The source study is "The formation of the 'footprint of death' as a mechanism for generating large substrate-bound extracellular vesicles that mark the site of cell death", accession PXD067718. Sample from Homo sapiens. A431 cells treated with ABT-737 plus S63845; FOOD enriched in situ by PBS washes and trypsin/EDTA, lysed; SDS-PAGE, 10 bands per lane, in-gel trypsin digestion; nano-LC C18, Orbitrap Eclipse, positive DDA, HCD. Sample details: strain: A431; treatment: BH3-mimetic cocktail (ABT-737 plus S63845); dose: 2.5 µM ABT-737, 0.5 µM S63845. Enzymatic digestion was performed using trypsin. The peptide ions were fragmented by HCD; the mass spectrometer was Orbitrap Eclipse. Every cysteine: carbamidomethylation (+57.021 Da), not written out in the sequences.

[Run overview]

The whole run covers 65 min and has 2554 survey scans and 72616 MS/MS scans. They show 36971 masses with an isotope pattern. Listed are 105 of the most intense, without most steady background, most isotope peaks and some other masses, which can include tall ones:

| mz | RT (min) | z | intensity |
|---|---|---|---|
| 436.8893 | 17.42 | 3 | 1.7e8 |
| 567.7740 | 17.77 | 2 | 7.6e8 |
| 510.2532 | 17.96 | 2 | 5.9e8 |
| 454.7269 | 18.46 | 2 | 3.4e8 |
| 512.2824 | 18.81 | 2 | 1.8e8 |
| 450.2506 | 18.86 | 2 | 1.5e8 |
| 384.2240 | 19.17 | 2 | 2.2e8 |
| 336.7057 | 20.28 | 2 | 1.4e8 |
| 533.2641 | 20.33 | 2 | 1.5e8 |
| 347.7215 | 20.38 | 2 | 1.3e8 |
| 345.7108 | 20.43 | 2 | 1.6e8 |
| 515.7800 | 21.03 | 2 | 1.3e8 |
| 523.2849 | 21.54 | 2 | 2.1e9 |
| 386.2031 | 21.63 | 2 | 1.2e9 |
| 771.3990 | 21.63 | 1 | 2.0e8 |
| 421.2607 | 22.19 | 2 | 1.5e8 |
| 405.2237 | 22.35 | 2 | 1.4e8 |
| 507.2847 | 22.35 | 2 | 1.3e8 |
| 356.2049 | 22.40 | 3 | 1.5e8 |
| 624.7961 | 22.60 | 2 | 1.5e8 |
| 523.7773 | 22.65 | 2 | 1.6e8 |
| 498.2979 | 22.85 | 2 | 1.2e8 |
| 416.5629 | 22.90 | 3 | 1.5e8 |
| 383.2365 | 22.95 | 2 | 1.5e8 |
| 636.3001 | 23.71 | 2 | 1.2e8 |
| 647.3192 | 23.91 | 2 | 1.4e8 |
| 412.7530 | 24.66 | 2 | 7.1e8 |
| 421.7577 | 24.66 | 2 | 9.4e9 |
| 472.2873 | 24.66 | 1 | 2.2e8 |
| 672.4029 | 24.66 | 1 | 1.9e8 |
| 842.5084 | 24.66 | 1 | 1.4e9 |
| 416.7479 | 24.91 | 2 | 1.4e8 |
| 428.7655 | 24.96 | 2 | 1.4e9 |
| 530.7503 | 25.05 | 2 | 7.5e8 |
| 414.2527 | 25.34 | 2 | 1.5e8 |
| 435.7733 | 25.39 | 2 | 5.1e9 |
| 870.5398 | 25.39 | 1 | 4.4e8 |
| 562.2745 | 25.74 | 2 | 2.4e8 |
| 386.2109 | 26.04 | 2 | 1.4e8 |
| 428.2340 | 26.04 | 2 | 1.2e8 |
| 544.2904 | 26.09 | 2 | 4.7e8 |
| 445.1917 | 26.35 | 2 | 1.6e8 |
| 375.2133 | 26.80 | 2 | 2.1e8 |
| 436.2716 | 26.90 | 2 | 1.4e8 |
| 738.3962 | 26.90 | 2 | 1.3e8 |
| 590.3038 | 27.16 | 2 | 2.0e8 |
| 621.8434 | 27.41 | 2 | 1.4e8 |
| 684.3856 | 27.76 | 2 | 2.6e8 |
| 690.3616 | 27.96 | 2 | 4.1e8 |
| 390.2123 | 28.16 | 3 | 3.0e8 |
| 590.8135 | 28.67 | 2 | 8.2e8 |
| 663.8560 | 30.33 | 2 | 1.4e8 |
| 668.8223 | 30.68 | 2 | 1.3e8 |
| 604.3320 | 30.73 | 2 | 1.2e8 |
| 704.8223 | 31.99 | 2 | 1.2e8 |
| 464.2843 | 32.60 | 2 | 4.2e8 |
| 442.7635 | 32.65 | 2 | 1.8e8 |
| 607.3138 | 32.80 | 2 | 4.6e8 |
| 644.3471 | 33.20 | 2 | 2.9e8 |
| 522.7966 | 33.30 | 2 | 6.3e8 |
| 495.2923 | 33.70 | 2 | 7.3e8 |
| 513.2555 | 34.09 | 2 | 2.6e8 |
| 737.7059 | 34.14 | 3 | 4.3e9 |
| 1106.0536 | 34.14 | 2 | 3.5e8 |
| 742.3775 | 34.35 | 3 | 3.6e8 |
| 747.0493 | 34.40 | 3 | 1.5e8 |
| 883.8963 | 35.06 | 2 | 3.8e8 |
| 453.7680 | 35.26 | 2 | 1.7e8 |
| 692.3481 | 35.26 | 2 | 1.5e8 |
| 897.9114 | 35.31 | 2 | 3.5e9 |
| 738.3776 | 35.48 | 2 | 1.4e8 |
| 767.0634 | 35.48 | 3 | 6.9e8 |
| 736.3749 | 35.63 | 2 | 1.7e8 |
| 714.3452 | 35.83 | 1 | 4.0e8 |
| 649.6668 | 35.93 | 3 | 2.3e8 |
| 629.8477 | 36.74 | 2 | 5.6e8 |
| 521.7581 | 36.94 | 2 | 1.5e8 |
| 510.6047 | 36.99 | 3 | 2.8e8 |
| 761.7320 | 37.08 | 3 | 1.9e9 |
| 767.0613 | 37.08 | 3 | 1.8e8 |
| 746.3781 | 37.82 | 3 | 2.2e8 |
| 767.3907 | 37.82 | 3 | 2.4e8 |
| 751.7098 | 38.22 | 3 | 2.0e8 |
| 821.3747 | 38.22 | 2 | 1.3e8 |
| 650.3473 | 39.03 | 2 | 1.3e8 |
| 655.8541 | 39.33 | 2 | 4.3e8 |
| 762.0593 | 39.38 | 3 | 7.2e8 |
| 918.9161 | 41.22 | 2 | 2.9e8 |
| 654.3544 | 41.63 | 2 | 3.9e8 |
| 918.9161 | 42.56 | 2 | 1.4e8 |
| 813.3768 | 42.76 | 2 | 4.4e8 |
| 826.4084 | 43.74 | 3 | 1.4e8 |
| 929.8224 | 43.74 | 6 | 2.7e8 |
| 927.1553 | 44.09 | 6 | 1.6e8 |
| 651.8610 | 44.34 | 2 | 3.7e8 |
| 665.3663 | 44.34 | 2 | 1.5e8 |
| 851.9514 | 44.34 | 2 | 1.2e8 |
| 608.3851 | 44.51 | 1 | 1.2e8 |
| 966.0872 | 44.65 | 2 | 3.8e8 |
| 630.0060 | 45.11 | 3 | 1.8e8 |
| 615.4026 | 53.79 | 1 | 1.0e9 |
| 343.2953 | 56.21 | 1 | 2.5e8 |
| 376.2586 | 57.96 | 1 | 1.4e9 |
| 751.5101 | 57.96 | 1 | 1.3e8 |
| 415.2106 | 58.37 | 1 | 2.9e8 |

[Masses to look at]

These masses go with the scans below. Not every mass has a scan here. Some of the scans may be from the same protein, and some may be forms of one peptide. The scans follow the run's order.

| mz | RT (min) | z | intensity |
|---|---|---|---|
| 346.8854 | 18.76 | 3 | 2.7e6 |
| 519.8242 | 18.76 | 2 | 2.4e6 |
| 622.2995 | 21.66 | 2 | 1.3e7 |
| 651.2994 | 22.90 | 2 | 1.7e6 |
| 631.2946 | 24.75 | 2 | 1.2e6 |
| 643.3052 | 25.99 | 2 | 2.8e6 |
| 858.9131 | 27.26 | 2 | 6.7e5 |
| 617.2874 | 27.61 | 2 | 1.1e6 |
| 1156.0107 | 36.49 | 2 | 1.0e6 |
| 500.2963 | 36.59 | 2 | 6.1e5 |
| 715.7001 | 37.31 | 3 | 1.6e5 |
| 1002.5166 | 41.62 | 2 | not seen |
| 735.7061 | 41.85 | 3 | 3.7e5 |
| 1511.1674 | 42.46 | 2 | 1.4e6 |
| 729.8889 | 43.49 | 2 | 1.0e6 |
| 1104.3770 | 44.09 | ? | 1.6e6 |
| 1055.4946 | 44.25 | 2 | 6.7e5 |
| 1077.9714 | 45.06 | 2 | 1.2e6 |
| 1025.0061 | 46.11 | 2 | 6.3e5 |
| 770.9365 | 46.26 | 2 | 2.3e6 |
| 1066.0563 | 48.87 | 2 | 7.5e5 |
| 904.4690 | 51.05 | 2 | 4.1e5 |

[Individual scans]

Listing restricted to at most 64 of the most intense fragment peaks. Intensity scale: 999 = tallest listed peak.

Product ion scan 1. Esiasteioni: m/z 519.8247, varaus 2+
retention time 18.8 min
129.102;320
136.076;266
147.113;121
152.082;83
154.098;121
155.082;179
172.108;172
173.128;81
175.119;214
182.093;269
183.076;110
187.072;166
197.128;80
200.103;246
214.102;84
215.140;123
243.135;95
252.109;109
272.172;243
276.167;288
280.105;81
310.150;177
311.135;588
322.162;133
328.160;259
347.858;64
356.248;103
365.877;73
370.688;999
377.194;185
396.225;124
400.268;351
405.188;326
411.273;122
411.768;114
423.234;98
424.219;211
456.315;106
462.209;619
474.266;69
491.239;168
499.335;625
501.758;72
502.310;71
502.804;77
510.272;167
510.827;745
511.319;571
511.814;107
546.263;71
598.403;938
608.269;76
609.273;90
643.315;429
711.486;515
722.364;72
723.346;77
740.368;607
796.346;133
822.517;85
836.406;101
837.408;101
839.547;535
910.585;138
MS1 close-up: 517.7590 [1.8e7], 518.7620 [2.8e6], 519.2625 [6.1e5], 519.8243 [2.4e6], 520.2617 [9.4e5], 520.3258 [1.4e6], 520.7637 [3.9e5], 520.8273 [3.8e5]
Peak identities: [(175.119, "y1"), (272.172, "y2"), (400.268, "y3"), (499.335, "y4"), (598.403, "y5"), (711.486, "y6"), (356.248, "y6^2+"), (839.547, "y7"), (910.585, "y8"), (200.103, "b2"), (328.160, "b3"), (822.517, "y7-NH3"), (411.768, "y7-NH3^2+"), (182.093, "b2-H2O"), (183.076, "b2-NH3"), (310.150, "b3-H2O"), (311.135, "b3-NH3"), (423.234, "b4-H2O"), (424.219, "b4-NH3"), (172.108, "a2")]
Call: QAQIVVKPR
Confidence in the match: 99%
From: Coiled-coil domain-containing protein 43 (CCDC43, Q96MW1)

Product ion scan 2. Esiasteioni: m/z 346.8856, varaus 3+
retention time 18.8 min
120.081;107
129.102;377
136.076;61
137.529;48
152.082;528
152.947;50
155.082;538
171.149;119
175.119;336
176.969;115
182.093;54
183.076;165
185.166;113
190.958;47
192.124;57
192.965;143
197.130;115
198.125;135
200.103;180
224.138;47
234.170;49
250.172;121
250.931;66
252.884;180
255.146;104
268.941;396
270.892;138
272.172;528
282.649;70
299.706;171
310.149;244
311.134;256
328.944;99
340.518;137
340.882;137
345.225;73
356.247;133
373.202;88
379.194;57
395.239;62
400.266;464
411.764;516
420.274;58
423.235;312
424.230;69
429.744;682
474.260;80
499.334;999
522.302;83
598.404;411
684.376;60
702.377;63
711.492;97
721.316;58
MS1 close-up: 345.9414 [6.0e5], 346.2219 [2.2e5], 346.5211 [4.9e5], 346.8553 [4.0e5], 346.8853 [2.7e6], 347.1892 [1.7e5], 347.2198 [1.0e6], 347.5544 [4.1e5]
Same neutral mass as scan 1, at another charge and at about the same time. Shared peaks include scan 1's b2, y1, y2, y3, y4, y5, y6 and y6^2+.
Peak identities: [(175.119, "y1"), (272.172, "y2"), (400.266, "y3"), (499.334, "y4"), (250.172, "y4^2+"), (598.404, "y5"), (299.706, "y5^2+"), (711.492, "y6"), (356.247, "y6^2+"), (420.274, "y7^2+"), (200.103, "b2"), (255.146, "y2-NH3"), (192.124, "y3-NH3^2+"), (411.764, "y7-NH3^2+"), (182.093, "b2-H2O"), (183.076, "b2-NH3"), (310.149, "b3-H2O"), (311.134, "b3-NH3"), (423.235, "b4-H2O"), (522.302, "b5-H2O"), (340.882, "prec-H2O^3+")]
Call: QAQIVVKPR
Confidence in the match: 99%
From: Coiled-coil domain-containing protein 43 (CCDC43, Q96MW1)

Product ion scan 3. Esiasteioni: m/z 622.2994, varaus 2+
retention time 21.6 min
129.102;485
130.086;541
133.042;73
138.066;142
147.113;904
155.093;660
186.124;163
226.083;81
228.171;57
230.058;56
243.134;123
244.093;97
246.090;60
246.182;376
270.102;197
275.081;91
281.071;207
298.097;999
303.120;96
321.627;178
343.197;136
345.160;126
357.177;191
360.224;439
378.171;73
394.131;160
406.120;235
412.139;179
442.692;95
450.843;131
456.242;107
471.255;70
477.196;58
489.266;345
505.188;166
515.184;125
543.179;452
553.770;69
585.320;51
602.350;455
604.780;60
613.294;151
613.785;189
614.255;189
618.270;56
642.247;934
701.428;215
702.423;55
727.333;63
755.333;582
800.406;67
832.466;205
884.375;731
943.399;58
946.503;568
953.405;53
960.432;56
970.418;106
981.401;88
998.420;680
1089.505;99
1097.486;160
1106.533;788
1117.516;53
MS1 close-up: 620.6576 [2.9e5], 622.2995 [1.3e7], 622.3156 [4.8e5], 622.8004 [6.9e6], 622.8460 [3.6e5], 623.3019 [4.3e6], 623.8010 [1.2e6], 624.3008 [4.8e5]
Peak identities: [(147.113, "y1"), (246.182, "y2"), (360.224, "y3"), (489.266, "y4"), (602.350, "y5"), (832.466, "y7"), (946.503, "y8"), (1106.533, "y9"), (553.770, "y9^2+"), (298.097, "b2"), (412.139, "b3"), (543.179, "b4"), (642.247, "b5"), (321.627, "b5^2+"), (755.333, "b6"), (378.171, "b6^2+"), (884.375, "b7"), (442.692, "b7^2+"), (998.420, "b8"), (1097.486, "b9"), (129.102, "y1-H2O"), (130.086, "y1-NH3"), (228.171, "y2-H2O"), (343.197, "y3-NH3"), (471.255, "y4-H2O"), (585.320, "y5-NH3"), (1089.505, "y9-NH3"), (394.131, "b3-H2O"), (270.102, "a2"), (515.184, "a4"), (614.255, "a5"), (727.333, "a6"), (970.418, "a8"), (613.294, "prec-H2O^2+"), (613.785, "prec-NH3^2+"), (226.083, "int(EN-H2O)"), (243.134, "int(LE)"), (244.093, "int(EN)"), (246.090, "int(NM)"), (275.081, "int(CN)"), (345.160, "int(NMV)"), (357.177, "int(LEN)"), (406.120, "int(CNM)"), (456.242, "int(VLEN)"), (505.188, "int(CNMV)"), (133.042, "C(cam) immonium")]
Call: HCNMVLENVK
Confidence in the match: 99%
From: Small nuclear ribonucleoprotein Sm D2 (SNRPD2, P62316)

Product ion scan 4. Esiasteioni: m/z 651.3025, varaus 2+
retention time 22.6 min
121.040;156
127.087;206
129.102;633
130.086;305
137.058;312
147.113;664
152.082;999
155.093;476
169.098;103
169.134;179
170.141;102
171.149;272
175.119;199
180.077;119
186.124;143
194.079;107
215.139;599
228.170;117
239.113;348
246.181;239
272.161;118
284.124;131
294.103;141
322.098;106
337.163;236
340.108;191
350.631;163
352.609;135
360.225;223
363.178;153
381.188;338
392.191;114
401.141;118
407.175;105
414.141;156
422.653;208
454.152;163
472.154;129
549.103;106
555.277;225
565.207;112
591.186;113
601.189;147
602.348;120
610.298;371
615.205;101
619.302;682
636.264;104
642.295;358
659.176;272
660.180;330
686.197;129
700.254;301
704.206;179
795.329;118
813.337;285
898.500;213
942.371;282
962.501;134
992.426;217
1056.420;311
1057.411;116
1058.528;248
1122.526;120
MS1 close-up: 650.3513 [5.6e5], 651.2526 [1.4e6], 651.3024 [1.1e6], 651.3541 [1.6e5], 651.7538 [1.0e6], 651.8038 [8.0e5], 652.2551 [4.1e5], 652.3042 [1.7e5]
Against scan 3, this peptide measures about 58.01 Da heavier. Shared peaks include scan 3's y1, y2, y3 and y5. Shifted by that mass, divided by the ion's charge: that scan's b4 to 601.189, b5 to 700.254, b5^2+ to 350.631, b6 to 813.337, b6^2+ to 407.175.
Peak identities: [(147.113, "y1"), (246.181, "y2"), (360.225, "y3"), (602.348, "y5"), (962.501, "y8"), (1122.526, "y9"), (180.077, "b1"), (340.108, "b2"), (454.152, "b3"), (601.189, "b4"), (700.254, "b5"), (350.631, "b5^2+"), (813.337, "b6"), (407.175, "b6^2+"), (942.371, "b7"), (1056.420, "b8"), (129.102, "y1-H2O"), (130.086, "y1-NH3"), (228.170, "y2-H2O"), (898.500, "y8-CH4SO"), (1058.528, "y9-CH4SO"), (322.098, "b2-H2O"), (795.329, "b6-H2O"), (992.426, "b8-CH4SO"), (152.082, "a1"), (619.302, "prec-CH4SO^2+"), (642.295, "prec-H2O^2+")]
Call: (ac)-HCNM(ox)VLENVK
Confidence in the match: 90%
From: Small nuclear ribonucleoprotein Sm D2 (SNRPD2, P62316)

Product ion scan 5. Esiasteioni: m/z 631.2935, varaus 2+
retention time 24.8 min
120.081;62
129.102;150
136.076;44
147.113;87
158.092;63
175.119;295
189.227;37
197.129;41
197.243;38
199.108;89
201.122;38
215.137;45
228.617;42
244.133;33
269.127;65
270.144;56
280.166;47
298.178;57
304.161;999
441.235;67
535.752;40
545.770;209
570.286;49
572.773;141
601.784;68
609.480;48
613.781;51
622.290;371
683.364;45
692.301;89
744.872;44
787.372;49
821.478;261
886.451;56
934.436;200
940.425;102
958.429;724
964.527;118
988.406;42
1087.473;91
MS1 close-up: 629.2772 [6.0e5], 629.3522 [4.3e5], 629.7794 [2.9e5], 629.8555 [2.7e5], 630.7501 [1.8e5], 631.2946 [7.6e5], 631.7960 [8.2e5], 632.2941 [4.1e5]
Peak identities: [(175.119, "y1"), (304.161, "y2"), (692.301, "y5"), (934.436, "y7"), (545.770, "y8^2+"), (570.286, "b4"), (683.364, "b5"), (958.429, "b7"), (1087.473, "b8"), (158.092, "y1-NH3"), (940.425, "b7-H2O"), (622.290, "prec-H2O^2+")]
Call: (ac)-ERLELCDER
Confidence in the match: 50%
From: Cytochrome b-c1 complex subunit 6, mitochondrial (UQCRH, P07919), if the peptide is right

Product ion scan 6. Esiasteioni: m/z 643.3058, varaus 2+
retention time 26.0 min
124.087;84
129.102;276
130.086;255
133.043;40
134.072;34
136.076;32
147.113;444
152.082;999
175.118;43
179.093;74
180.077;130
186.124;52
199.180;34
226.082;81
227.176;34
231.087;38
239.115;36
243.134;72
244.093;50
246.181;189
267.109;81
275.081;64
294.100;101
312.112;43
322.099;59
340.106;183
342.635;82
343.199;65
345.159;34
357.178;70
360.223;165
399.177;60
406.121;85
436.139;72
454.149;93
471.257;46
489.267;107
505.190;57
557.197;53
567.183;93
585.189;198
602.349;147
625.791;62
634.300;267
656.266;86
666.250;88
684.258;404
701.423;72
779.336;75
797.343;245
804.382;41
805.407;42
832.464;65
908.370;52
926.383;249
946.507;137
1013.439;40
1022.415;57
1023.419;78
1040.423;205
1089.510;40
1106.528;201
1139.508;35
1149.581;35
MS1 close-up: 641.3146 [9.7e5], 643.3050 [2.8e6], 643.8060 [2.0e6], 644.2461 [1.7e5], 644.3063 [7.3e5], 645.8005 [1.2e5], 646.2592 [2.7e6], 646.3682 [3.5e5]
Against scan 4, this peptide measures about 15.99 Da lighter. Recurring here: scan 4's b1, b2, b3, y1, y2, y3 and y5. Moved by the same mass, divided by the ion's charge: scan 4's b4 to 585.189, b5 to 684.258, b5^2+ to 342.635, b6 to 797.343, b6^2+ to 399.177.
Peak identities: [(147.113, "y1"), (246.181, "y2"), (360.223, "y3"), (489.267, "y4"), (602.349, "y5"), (701.423, "y6"), (832.464, "y7"), (946.507, "y8"), (1106.528, "y9"), (180.077, "b1"), (340.106, "b2"), (454.149, "b3"), (585.189, "b4"), (684.258, "b5"), (342.635, "b5^2+"), (797.343, "b6"), (399.177, "b6^2+"), (926.383, "b7"), (1040.423, "b8"), (1139.508, "b9"), (129.102, "y1-H2O"), (130.086, "y1-NH3"), (343.199, "y3-NH3"), (471.257, "y4-H2O"), (1089.510, "y9-NH3"), (322.099, "b2-H2O"), (436.139, "b3-H2O"), (567.183, "b4-H2O"), (666.250, "b5-H2O"), (779.336, "b6-H2O"), (908.370, "b7-H2O"), (1022.415, "b8-H2O"), (152.082, "a1"), (312.112, "a2"), (557.197, "a4"), (656.266, "a5"), (634.300, "prec-H2O^2+"), (226.082, "int(EN-H2O)"), (243.134, "int(LE)"), (244.093, "int(EN)"), (275.081, "int(CN)"), (345.159, "int(NMV)"), (357.178, "int(LEN)"), (406.121, "int(CNM)"), (505.190, "int(CNMV)"), (133.043, "C(cam) immonium")]
Call: (ac)-HCNMVLENVK
Confidence in the match: 90%
From: Small nuclear ribonucleoprotein Sm D2 (SNRPD2, P62316)

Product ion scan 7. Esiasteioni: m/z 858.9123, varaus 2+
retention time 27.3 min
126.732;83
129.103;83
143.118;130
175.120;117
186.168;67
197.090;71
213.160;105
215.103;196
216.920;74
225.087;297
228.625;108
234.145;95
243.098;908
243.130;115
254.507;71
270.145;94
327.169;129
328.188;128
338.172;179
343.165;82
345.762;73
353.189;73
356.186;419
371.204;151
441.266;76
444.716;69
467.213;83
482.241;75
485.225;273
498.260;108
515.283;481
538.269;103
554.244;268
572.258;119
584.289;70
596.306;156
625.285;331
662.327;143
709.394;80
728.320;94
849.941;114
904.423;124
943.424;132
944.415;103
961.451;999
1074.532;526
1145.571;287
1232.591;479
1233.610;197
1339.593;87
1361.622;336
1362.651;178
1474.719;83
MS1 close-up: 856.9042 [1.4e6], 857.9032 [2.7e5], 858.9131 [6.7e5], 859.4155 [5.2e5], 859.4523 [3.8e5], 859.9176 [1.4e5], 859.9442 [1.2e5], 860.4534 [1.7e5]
Peak identities: [(234.145, "y2"), (371.204, "y3"), (662.327, "y5"), (904.423, "y8"), (961.451, "y9"), (1074.532, "y10"), (1145.571, "y11"), (1232.591, "y12"), (1474.719, "y14"), (243.098, "b2"), (356.186, "b3"), (485.225, "b4"), (572.258, "b5"), (129.103, "y1-H2O"), (353.189, "y3-H2O"), (482.241, "y4-NH3"), (944.415, "y9-NH3"), (225.087, "b2-H2O"), (338.172, "b3-H2O"), (467.213, "b4-H2O"), (554.244, "b5-H2O"), (625.285, "b6-H2O"), (215.103, "a2"), (328.188, "a3")]
Call: (ac)-EAIESAIGGNAYQHSK
Confidence in the match: 80%
From: Dynein light chain Tctex-type 1 (DYNLT1, P63172), if the peptide is right

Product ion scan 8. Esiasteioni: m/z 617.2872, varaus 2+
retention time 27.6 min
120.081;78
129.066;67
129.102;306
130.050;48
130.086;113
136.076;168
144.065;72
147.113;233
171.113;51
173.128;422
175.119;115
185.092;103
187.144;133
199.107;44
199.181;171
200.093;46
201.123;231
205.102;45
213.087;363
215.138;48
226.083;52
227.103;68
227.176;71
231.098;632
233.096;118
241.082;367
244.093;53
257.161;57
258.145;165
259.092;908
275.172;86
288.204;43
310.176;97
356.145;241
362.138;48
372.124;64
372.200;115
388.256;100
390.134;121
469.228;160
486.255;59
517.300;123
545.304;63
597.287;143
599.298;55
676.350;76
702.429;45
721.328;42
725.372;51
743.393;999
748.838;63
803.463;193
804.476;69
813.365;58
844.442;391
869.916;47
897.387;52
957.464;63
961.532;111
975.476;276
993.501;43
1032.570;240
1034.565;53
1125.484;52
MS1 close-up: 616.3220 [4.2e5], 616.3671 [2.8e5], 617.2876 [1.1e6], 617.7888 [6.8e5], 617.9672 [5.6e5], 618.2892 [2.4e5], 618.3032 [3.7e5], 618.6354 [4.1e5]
Peak identities: [(147.113, "y1"), (275.172, "y2"), (388.256, "y3"), (517.300, "y4"), (743.393, "y6"), (372.200, "y6^2+"), (844.442, "y7"), (975.476, "y8"), (130.050, "b1"), (259.092, "b2"), (390.134, "b3"), (129.102, "y1-H2O"), (130.086, "y1-NH3"), (257.161, "y2-H2O"), (258.145, "y2-NH3"), (957.464, "y8-H2O"), (241.082, "b2-H2O"), (372.124, "b3-H2O"), (231.098, "a2"), (362.138, "a3"), (171.113, "int(TP-CO)"), (199.107, "int(TP)"), (205.102, "int(MT-CO)"), (227.103, "int(PE)"), (233.096, "int(MT)"), (356.145, "int(PEE)"), (469.228, "int(PEEL)"), (597.287, "int(PEELQ)")]
Call: (ac)-SEMTPEELQK
Confidence in the match: 85%
From: Small nuclear ribonucleoprotein Sm D2 (SNRPD2, P62316)

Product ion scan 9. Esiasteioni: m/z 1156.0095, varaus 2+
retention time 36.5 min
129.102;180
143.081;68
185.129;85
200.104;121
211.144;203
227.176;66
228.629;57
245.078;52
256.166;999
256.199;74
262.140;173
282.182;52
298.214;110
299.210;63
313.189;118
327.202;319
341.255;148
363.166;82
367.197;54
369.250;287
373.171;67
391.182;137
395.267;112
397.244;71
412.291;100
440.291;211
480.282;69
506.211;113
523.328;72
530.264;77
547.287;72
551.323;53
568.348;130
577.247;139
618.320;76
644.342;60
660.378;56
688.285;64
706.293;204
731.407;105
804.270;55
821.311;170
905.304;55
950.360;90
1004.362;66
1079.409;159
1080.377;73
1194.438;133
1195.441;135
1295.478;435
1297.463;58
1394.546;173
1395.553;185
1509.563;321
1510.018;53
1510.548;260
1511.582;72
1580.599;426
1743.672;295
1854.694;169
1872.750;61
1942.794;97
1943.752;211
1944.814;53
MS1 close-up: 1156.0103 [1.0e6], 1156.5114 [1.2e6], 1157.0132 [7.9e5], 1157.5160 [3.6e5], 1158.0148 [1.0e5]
Peak identities: [(262.140, "y2"), (391.182, "y3"), (506.211, "y4"), (577.247, "y5"), (706.293, "y6"), (821.311, "y7"), (950.360, "y8"), (1079.409, "y9"), (1194.438, "y10"), (1295.478, "y11"), (1394.546, "y12"), (1509.563, "y13"), (1580.599, "y14"), (1743.672, "y15"), (1942.794, "y17"), (143.081, "b2"), (256.166, "b3"), (369.250, "b4"), (440.291, "b5"), (568.348, "b6"), (731.407, "b7"), (373.171, "y3-H2O"), (688.285, "y6-H2O"), (1854.694, "y16-NH3"), (551.323, "b6-NH3"), (341.255, "a4"), (412.291, "a5"), (185.129, "int(AL)"), (200.104, "int(AQ)"), (227.176, "int(LL)"), (245.078, "int(DE)"), (298.214, "int(ALL)"), (313.189, "int(LAQ)"), (363.166, "int(AQY)"), (1195.441, "y10 isotope"), (1395.553, "y12 isotope")]
Call: AALLAQYADVTDEEDEADEKD
Confidence in the match: 99%
From: Coiled-coil domain-containing protein 43 (CCDC43, Q96MW1)

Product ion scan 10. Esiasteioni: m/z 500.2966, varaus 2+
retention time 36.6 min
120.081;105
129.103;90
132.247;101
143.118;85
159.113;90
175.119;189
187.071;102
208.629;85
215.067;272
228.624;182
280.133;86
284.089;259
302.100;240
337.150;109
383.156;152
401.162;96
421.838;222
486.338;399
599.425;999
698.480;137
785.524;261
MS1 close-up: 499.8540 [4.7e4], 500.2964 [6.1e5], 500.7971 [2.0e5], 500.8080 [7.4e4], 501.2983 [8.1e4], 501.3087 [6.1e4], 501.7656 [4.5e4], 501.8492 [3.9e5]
Peak identities: [(175.119, "y1"), (486.338, "y4"), (599.425, "y5"), (698.480, "y6"), (785.524, "y7"), (215.067, "b2"), (302.100, "b3"), (401.162, "b4"), (284.089, "b3-H2O"), (383.156, "b4-H2O"), (187.071, "a2")]
Call: (ac)-GDSVIVVLR
Confidence in the match: 90%
From: Small nuclear ribonucleoprotein Sm D2 (SNRPD2, P62316)

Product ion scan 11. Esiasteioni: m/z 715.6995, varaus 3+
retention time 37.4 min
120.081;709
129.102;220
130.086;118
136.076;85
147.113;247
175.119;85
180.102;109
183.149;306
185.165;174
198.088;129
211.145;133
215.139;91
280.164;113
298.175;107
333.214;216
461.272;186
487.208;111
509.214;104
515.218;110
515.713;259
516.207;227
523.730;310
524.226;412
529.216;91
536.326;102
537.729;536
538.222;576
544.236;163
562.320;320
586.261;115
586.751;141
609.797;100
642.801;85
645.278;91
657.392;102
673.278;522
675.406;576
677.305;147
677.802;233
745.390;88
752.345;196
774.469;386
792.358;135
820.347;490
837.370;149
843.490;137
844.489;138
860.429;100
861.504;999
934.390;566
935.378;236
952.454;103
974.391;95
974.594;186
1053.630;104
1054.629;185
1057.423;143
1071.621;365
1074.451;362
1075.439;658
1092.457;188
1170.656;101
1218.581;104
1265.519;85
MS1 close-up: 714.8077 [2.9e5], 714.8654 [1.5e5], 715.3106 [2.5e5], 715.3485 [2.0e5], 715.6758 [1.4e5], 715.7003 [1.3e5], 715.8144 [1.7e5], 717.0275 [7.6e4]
Peak identities: [(147.113, "y1"), (333.214, "y3"), (461.272, "y4"), (562.320, "y5"), (675.406, "y6"), (774.469, "y7"), (861.504, "y8"), (974.594, "y9"), (536.326, "y10^2+"), (544.236, "b4"), (673.278, "b5"), (820.347, "b6"), (934.390, "b7"), (509.214, "b8^2+"), (1074.451, "b9"), (537.729, "b9^2+"), (586.261, "b10^2+"), (642.801, "b11^2+"), (129.102, "y1-H2O"), (130.086, "y1-NH3"), (657.392, "y6-H2O"), (843.490, "y8-H2O"), (1053.630, "y10-H2O"), (1057.423, "b9-NH3"), (529.216, "b9-NH3^2+"), (677.305, "b12-H2O^2+"), (677.802, "b12-NH3^2+"), (792.358, "a6"), (183.149, "int(PL-CO)"), (198.088, "int(NT(-h2o))"), (211.145, "int(PL)"), (215.139, "int(LT)"), (280.164, "int(PLS-H2O)"), (298.175, "int(PLS)"), (120.081, "F immonium"), (844.489, "y8-H2O isotope")]
Call: REEEEFNT(-h2o)GPLSVLTQSVK
Confidence in the match: 90%
From: Small nuclear ribonucleoprotein Sm D2 (SNRPD2, P62316)

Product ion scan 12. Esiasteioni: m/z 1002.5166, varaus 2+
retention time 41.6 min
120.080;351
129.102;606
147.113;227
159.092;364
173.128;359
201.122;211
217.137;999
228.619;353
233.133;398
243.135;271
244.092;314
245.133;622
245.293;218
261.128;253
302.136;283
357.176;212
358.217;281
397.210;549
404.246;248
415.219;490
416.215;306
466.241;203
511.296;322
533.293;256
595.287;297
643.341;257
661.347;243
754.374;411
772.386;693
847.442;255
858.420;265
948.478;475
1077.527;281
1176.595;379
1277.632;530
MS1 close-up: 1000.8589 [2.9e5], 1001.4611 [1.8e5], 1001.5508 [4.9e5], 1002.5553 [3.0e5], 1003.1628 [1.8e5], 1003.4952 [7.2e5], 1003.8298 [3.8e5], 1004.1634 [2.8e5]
Peak identities: no ion series assigned
Call: not identified
Seems to contain ions of: M(ox)LLADQGQSWKEEVVTVETWQEGSLK [z=3] - y1 147.113, b2 261.128, y5 533.293, y6 661.347, y8 948.478, y9 1077.527, y10 1176.595, y11 1277.632

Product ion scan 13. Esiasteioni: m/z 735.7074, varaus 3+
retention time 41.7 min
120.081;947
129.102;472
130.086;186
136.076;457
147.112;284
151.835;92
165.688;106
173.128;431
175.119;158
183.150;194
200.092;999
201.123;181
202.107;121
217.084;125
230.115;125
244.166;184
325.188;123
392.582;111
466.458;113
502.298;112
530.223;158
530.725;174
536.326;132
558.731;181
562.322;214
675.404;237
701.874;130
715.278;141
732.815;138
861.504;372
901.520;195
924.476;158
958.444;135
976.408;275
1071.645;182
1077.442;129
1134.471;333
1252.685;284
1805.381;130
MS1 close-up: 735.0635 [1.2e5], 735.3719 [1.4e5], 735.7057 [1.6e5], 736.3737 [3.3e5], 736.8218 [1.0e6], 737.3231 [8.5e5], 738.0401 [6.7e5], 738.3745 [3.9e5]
Peak identities: [(147.112, "y1"), (562.322, "y5"), (675.404, "y6"), (861.504, "y8"), (1071.645, "y10"), (536.326, "y10^2+"), (715.278, "b5"), (976.408, "b7"), (1077.442, "b8"), (1134.471, "b9"), (129.102, "y1-H2O"), (130.086, "y1-NH3"), (530.223, "b8-H2O^2+"), (530.725, "b8-NH3^2+"), (558.731, "b9-H2O^2+"), (173.128, "int(LS-CO)"), (201.123, "int(LS)"), (230.115, "int(TQ)"), (120.081, "F immonium")]
Call: (ac)-REEEEFNTGPLSVLTQSVK
Confidence in the match: 25%
From: Small nuclear ribonucleoprotein Sm D2 (SNRPD2, P62316), if the peptide is right

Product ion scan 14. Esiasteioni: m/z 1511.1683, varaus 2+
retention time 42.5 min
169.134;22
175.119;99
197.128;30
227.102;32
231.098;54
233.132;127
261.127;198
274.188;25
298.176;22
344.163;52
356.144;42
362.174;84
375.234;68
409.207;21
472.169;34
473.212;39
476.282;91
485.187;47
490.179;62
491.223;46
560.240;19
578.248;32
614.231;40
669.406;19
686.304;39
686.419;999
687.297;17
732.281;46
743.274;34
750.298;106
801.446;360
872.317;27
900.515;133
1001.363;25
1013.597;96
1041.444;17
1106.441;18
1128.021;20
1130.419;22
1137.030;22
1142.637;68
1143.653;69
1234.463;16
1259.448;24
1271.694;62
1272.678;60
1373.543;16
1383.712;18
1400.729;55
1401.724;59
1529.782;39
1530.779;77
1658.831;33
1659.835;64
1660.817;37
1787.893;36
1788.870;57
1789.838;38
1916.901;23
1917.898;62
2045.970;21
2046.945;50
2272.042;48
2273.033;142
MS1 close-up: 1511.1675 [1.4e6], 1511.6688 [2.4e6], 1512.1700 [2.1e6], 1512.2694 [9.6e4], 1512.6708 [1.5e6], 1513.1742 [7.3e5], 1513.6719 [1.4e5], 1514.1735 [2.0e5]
Peak identities: [(175.119, "y1"), (274.188, "y2"), (375.234, "y3"), (476.282, "y4"), (686.419, "y6"), (801.446, "y7"), (900.515, "y8"), (1013.597, "y9"), (1142.637, "y10"), (1271.694, "y11"), (1400.729, "y12"), (1529.782, "y13"), (1916.901, "y16"), (2272.042, "y19"), (261.127, "b2"), (362.174, "b3"), (491.223, "b4"), (578.248, "b5"), (750.298, "b7"), (1383.712, "y12-NH3"), (1128.021, "y19-NH3^2+"), (197.128, "b2-CH4SO"), (298.176, "b3-CH4SO"), (344.163, "b3-H2O"), (473.212, "b4-H2O"), (560.240, "b5-H2O"), (686.304, "b7-CH4SO"), (732.281, "b7-H2O"), (1041.444, "b10-CH4SO"), (233.132, "a2"), (227.102, "int(PE)"), (231.098, "int(TE)"), (356.144, "int(PEE)"), (485.187, "int(PEEE)"), (614.231, "int(PEEEE)"), (743.274, "int(PEEEEE)"), (1401.724, "y12 isotope")]
Call: M(ox)LTESGDPEEEEEEEEELVDPLTTVR
Confidence in the match: 99%
From: Cytochrome b-c1 complex subunit 6, mitochondrial (UQCRH, P07919) (or a close relative)

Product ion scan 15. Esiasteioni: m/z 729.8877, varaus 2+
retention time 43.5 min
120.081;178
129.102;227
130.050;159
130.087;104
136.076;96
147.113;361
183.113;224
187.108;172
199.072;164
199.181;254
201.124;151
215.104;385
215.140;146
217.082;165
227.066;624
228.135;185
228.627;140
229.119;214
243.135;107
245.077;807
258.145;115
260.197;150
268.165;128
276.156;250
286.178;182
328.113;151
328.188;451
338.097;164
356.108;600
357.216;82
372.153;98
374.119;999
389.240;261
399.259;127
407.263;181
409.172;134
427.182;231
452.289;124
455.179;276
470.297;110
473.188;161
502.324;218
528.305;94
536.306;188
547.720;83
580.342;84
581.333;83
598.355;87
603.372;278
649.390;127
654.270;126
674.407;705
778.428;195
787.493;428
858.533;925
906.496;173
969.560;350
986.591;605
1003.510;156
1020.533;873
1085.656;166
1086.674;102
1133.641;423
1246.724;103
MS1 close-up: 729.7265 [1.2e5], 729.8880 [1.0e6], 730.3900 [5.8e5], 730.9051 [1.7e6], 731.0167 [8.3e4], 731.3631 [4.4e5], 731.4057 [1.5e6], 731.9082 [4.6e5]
Peak identities: [(147.113, "y1"), (276.156, "y2"), (389.240, "y3"), (502.324, "y4"), (603.372, "y5"), (674.407, "y6"), (787.493, "y7"), (858.533, "y8"), (986.591, "y9"), (1085.656, "y10"), (245.077, "b2"), (374.119, "b3"), (473.188, "b4"), (129.102, "y1-H2O"), (130.087, "y1-NH3"), (258.145, "y2-H2O"), (969.560, "y9-NH3"), (227.066, "b2-H2O"), (356.108, "b3-H2O"), (455.179, "b4-H2O"), (654.270, "b6-H2O"), (217.082, "a2"), (201.124, "int(EV-CO)"), (215.140, "int(TL)"), (228.135, "int(VQ)"), (229.119, "int(EV)"), (243.135, "int(IE)"), (268.165, "int(IAT-H2O)"), (286.178, "int(IAT)"), (357.216, "int(AIAT)"), (399.259, "int(IATL)")]
Call: EDEVQAIATLIEK
Confidence in the match: 99%
From: Coiled-coil domain-containing protein 43 (CCDC43, Q96MW1)

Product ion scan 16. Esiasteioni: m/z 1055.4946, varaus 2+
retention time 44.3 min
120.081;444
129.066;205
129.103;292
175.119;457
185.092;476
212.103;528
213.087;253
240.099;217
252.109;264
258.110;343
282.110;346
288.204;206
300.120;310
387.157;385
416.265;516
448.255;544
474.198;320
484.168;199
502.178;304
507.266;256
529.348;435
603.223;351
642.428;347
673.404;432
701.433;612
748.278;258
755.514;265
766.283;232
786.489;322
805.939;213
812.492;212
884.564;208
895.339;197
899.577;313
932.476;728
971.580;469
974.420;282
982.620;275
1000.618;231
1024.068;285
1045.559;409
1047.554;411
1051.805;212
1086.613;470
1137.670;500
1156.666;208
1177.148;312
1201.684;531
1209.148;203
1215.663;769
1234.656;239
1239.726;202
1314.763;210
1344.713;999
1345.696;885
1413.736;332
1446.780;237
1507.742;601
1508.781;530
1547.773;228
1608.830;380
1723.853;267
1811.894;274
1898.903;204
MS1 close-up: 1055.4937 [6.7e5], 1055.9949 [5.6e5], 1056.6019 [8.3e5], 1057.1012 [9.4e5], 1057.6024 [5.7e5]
Peak identities: [(175.119, "y1"), (288.204, "y2"), (416.265, "y3"), (529.348, "y4"), (642.428, "y5"), (755.514, "y6"), (884.564, "y7"), (971.580, "y8"), (1086.613, "y9"), (1215.663, "y10"), (1344.713, "y11"), (1507.742, "y12"), (1608.830, "y13"), (1723.853, "y14"), (213.087, "b2"), (300.120, "b3"), (387.157, "b4"), (502.178, "b5"), (603.223, "b6"), (766.283, "b7"), (895.339, "b8"), (282.110, "b3-H2O"), (484.168, "b5-H2O"), (748.278, "b7-H2O"), (185.092, "a2")]
Call: DPSSDTYEEDSELLLQIR
Confidence in the match: 99%
From: SUMO-activating enzyme subunit 1 (SAE1, Q9UBE0)

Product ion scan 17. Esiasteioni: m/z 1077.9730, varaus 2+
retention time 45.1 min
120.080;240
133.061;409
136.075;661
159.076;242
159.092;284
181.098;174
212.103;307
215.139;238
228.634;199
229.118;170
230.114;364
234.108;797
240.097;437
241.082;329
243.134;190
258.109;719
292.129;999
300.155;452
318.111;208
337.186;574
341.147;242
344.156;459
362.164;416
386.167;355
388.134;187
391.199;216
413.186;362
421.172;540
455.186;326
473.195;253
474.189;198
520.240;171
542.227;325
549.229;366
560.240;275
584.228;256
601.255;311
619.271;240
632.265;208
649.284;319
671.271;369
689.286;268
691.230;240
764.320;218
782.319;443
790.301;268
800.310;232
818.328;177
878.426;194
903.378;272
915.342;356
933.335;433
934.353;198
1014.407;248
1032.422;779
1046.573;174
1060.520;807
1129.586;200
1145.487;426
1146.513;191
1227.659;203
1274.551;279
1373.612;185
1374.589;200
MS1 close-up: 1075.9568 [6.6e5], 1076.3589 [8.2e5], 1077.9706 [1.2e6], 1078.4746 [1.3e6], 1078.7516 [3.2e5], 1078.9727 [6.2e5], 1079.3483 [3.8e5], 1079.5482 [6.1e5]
Peak identities: [(133.061, "y2"), (234.108, "y3"), (362.164, "y4"), (619.271, "y6"), (782.319, "y7"), (243.134, "b2"), (300.155, "b3"), (560.240, "b5"), (689.286, "b6"), (818.328, "b7"), (933.335, "b8"), (1032.422, "b9"), (1145.487, "b10"), (1274.551, "b11"), (1373.612, "b12"), (344.156, "y4-H2O"), (473.195, "y5-H2O"), (474.189, "y5-NH3"), (601.255, "y6-H2O"), (764.320, "y7-H2O"), (413.186, "b4-H2O"), (542.227, "b5-H2O"), (671.271, "b6-H2O"), (800.310, "b7-H2O"), (915.342, "b8-H2O"), (1014.407, "b9-H2O"), (215.139, "a2"), (159.076, "int(TG)"), (212.103, "int(QT-H2O)"), (229.118, "int(EV)"), (230.114, "int(QT)"), (240.097, "int(QE-H2O)"), (258.109, "int(QE)"), (292.129, "int(YQ)"), (318.111, "int(GME)"), (386.167, "int(QEQ)"), (388.134, "int(EEE)"), (391.199, "int(VYQ)"), (421.172, "int(YQE)"), (520.240, "int(EVYQ)"), (549.229, "int(YQEQ)"), (136.075, "Y immonium")]
Call: ELGMEEEDVIEVYQEQTGG
Confidence in the match: 99%
From: Small ubiquitin-related modifier 1 (SUMO1, P63165)

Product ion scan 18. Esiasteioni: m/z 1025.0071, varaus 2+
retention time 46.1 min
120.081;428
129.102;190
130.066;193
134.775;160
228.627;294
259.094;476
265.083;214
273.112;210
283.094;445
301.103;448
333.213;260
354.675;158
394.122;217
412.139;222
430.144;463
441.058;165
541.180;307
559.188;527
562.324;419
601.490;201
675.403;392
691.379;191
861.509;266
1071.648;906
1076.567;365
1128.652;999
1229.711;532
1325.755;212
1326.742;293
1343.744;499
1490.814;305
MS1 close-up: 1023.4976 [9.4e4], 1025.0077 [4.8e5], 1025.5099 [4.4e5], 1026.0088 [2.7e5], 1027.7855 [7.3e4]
Compared with scan 11, the neutral mass is about 96.08 Da lighter. The peaks in common include that scan's y3, y5, y6 and y8.
Peak identities: [(333.213, "y3"), (562.324, "y5"), (675.403, "y6"), (861.509, "y8"), (1071.648, "y10"), (1128.652, "y11"), (1229.711, "y12"), (1343.744, "y13"), (1490.814, "y14"), (301.103, "b2"), (430.144, "b3"), (559.188, "b4"), (129.102, "y1-H2O"), (1325.755, "y13-H2O"), (1326.742, "y13-NH3"), (283.094, "b2-H2O"), (412.139, "b3-H2O"), (541.180, "b4-H2O"), (273.112, "a2"), (259.094, "int(EE)"), (120.081, "F immonium")]
Call: (ac)-EEEEFNTGPLSVLTQSVK
Confidence in the match: 75%
From: Small nuclear ribonucleoprotein Sm D2 (SNRPD2, P62316), if the peptide is right

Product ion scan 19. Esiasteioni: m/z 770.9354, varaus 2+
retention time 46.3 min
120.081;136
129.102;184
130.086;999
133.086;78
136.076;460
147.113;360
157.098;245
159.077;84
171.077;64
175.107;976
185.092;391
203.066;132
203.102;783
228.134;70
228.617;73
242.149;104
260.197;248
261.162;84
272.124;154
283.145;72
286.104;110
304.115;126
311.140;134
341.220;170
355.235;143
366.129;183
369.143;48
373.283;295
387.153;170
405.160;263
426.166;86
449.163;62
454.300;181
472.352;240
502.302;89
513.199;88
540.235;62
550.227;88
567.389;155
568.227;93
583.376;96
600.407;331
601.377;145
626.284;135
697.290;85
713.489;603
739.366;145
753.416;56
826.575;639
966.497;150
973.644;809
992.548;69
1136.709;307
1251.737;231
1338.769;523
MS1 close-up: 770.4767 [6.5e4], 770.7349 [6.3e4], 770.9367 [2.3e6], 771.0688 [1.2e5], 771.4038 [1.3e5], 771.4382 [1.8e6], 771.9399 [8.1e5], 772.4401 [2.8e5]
Peak identities: [(147.113, "y1"), (260.197, "y2"), (373.283, "y3"), (472.352, "y4"), (600.407, "y5"), (713.489, "y6"), (826.575, "y7"), (973.644, "y8"), (1136.709, "y9"), (1251.737, "y10"), (1338.769, "y11"), (203.102, "b2"), (405.160, "b4"), (568.227, "b5"), (129.102, "y1-H2O"), (130.086, "y1-NH3"), (583.376, "y5-NH3"), (185.092, "b2-H2O"), (272.124, "b3-H2O"), (387.153, "b4-H2O"), (697.290, "b6-H2O"), (175.107, "a2"), (203.066, "int(SD)"), (228.134, "int(QV)"), (242.149, "int(LQ)"), (261.162, "int(FL)"), (283.145, "int(YF-CO)"), (286.104, "int(TSD-H2O)"), (304.115, "int(TSD)"), (311.140, "int(YF)"), (341.220, "int(LQV)"), (355.235, "int(LLQ)"), (366.129, "int(SDY)"), (426.166, "int(DYF)"), (454.300, "int(LLQV)"), (502.302, "int(FLLQ)"), (513.199, "int(SDYF)"), (120.081, "F immonium"), (136.076, "Y immonium")]
Call: TTSDYFLLQVLLK
Confidence in the match: 99%
From: SUMO-activating enzyme subunit 1 (SAE1, Q9UBE0)

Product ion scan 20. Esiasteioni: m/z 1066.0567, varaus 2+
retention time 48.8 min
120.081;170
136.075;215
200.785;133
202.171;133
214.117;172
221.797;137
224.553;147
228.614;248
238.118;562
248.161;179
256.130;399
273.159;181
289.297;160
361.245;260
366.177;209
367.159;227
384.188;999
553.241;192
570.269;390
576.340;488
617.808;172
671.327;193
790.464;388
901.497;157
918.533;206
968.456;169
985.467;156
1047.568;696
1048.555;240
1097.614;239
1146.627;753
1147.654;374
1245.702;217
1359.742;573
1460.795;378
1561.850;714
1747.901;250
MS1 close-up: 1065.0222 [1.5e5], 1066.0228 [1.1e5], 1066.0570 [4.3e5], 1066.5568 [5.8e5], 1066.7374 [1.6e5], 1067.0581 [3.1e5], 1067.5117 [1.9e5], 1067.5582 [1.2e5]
Peak identities: [(248.161, "y2"), (361.245, "y3"), (576.340, "y5"), (790.464, "y7"), (918.533, "y8"), (1047.568, "y9"), (1146.627, "y10"), (1245.702, "y11"), (1359.742, "y12"), (1460.795, "y13"), (1561.850, "y14"), (1747.901, "y15"), (256.130, "b2"), (384.188, "b3"), (570.269, "b4"), (671.327, "b5"), (985.467, "b8"), (901.497, "y8-NH3"), (238.118, "b2-H2O"), (366.177, "b3-H2O"), (367.159, "b3-NH3"), (553.241, "b4-NH3"), (968.456, "b8-NH3"), (214.117, "int(NV)")]
Call: (ac)-VNQWTTNVVEQTLSQLTK
Confidence in the match: 35%
From: Dynein light chain Tctex-type 1 (DYNLT1, P63172), if the peptide is right

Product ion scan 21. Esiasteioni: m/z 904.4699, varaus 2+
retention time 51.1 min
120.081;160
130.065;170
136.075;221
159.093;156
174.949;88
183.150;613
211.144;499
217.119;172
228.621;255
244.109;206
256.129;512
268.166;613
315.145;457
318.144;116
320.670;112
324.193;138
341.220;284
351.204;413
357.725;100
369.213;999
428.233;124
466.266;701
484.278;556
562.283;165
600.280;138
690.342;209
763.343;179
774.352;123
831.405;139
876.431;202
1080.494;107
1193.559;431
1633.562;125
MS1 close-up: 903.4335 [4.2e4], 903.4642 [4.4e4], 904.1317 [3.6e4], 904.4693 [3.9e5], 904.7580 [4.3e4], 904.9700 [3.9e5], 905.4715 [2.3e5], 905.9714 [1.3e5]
Peak identities: [(217.119, "y2"), (484.278, "y5"), (244.109, "b2"), (315.145, "b3"), (428.233, "b4"), (600.280, "b6"), (763.343, "b7"), (876.431, "b8"), (256.129, "y3-H2O"), (369.213, "y4-H2O"), (466.266, "y5-H2O"), (1193.559, "b11-H2O"), (183.150, "int(IP-CO)"), (211.144, "int(IP)"), (268.166, "int(PLG)"), (120.081, "F immonium"), (136.075, "Y immonium"), (159.093, "W immonium")]
Call: WGALGDYLSFTIPLGTP
Confidence in the match: 99%
From: Gamma-secretase subunit PEN-2 (PSENEN, Q9NZ42)

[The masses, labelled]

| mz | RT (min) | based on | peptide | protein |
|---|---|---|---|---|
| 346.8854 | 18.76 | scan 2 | QAQIVVKPR | CCDC43 |
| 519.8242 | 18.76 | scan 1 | QAQIVVKPR | CCDC43 |
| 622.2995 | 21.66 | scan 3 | HCNMVLENVK | SNRPD2 |
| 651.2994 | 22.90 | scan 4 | (ac)-HCNM(ox)VLENVK | SNRPD2 |
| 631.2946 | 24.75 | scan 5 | (ac)-ERLELCDER (only a guess) | UQCRH, if the peptide is right |
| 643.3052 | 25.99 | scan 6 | (ac)-HCNMVLENVK | SNRPD2 |
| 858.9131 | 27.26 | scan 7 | (ac)-EAIESAIGGNAYQHSK (uncertain) | DYNLT1, if the peptide is right |
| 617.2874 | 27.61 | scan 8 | (ac)-SEMTPEELQK | SNRPD2 |
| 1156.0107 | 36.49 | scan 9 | AALLAQYADVTDEEDEADEKD | CCDC43 |
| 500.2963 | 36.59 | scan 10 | (ac)-GDSVIVVLR | SNRPD2 |
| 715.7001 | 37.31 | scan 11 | REEEEFNT(-h2o)GPLSVLTQSVK | SNRPD2 |
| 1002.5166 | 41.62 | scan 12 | unlabelled | - |
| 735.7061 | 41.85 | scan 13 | (ac)-REEEEFNTGPLSVLTQSVK (only a guess) | SNRPD2, if the peptide is right |
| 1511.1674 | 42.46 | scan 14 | M(ox)LTESGDPEEEEEEEEELVDPLTTVR | UQCRH (or a close relative) |
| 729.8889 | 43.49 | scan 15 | EDEVQAIATLIEK | CCDC43 |
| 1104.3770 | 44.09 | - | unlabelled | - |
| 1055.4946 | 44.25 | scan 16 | DPSSDTYEEDSELLLQIR | SAE1 |
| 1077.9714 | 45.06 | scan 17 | ELGMEEEDVIEVYQEQTGG | SUMO1 |
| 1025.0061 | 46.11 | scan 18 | (ac)-EEEEFNTGPLSVLTQSVK (uncertain) | SNRPD2, if the peptide is right |
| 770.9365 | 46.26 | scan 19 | TTSDYFLLQVLLK | SAE1 |
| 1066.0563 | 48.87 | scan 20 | (ac)-VNQWTTNVVEQTLSQLTK (only a guess) | DYNLT1, if the peptide is right |
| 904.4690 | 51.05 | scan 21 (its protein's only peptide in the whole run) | WGALGDYLSFTIPLGTP | PSENEN (rests on one peptide) |

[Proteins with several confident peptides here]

- Scans 1, 2, 9 and 15: 3 peptides of Coiled-coil domain-containing protein 43 (CCDC43, Q96MW1). These scans cover residues 97-118 and 129-149 of its 224 residues.
- Scans 3, 4, 6, 8, 10 and 11: 4 peptides of Small nuclear ribonucleoprotein Sm D2 (SNRPD2, P62316). These scans cover residues 9-37, 62-71 and 103-111 of its 118 residues. Scans 13 and 18 may belong here too.
- Scans 16 and 19: 2 peptides of SUMO-activating enzyme subunit 1 (SAE1, Q9UBE0). These scans cover residues 236-248 and 256-273 of its 346 residues.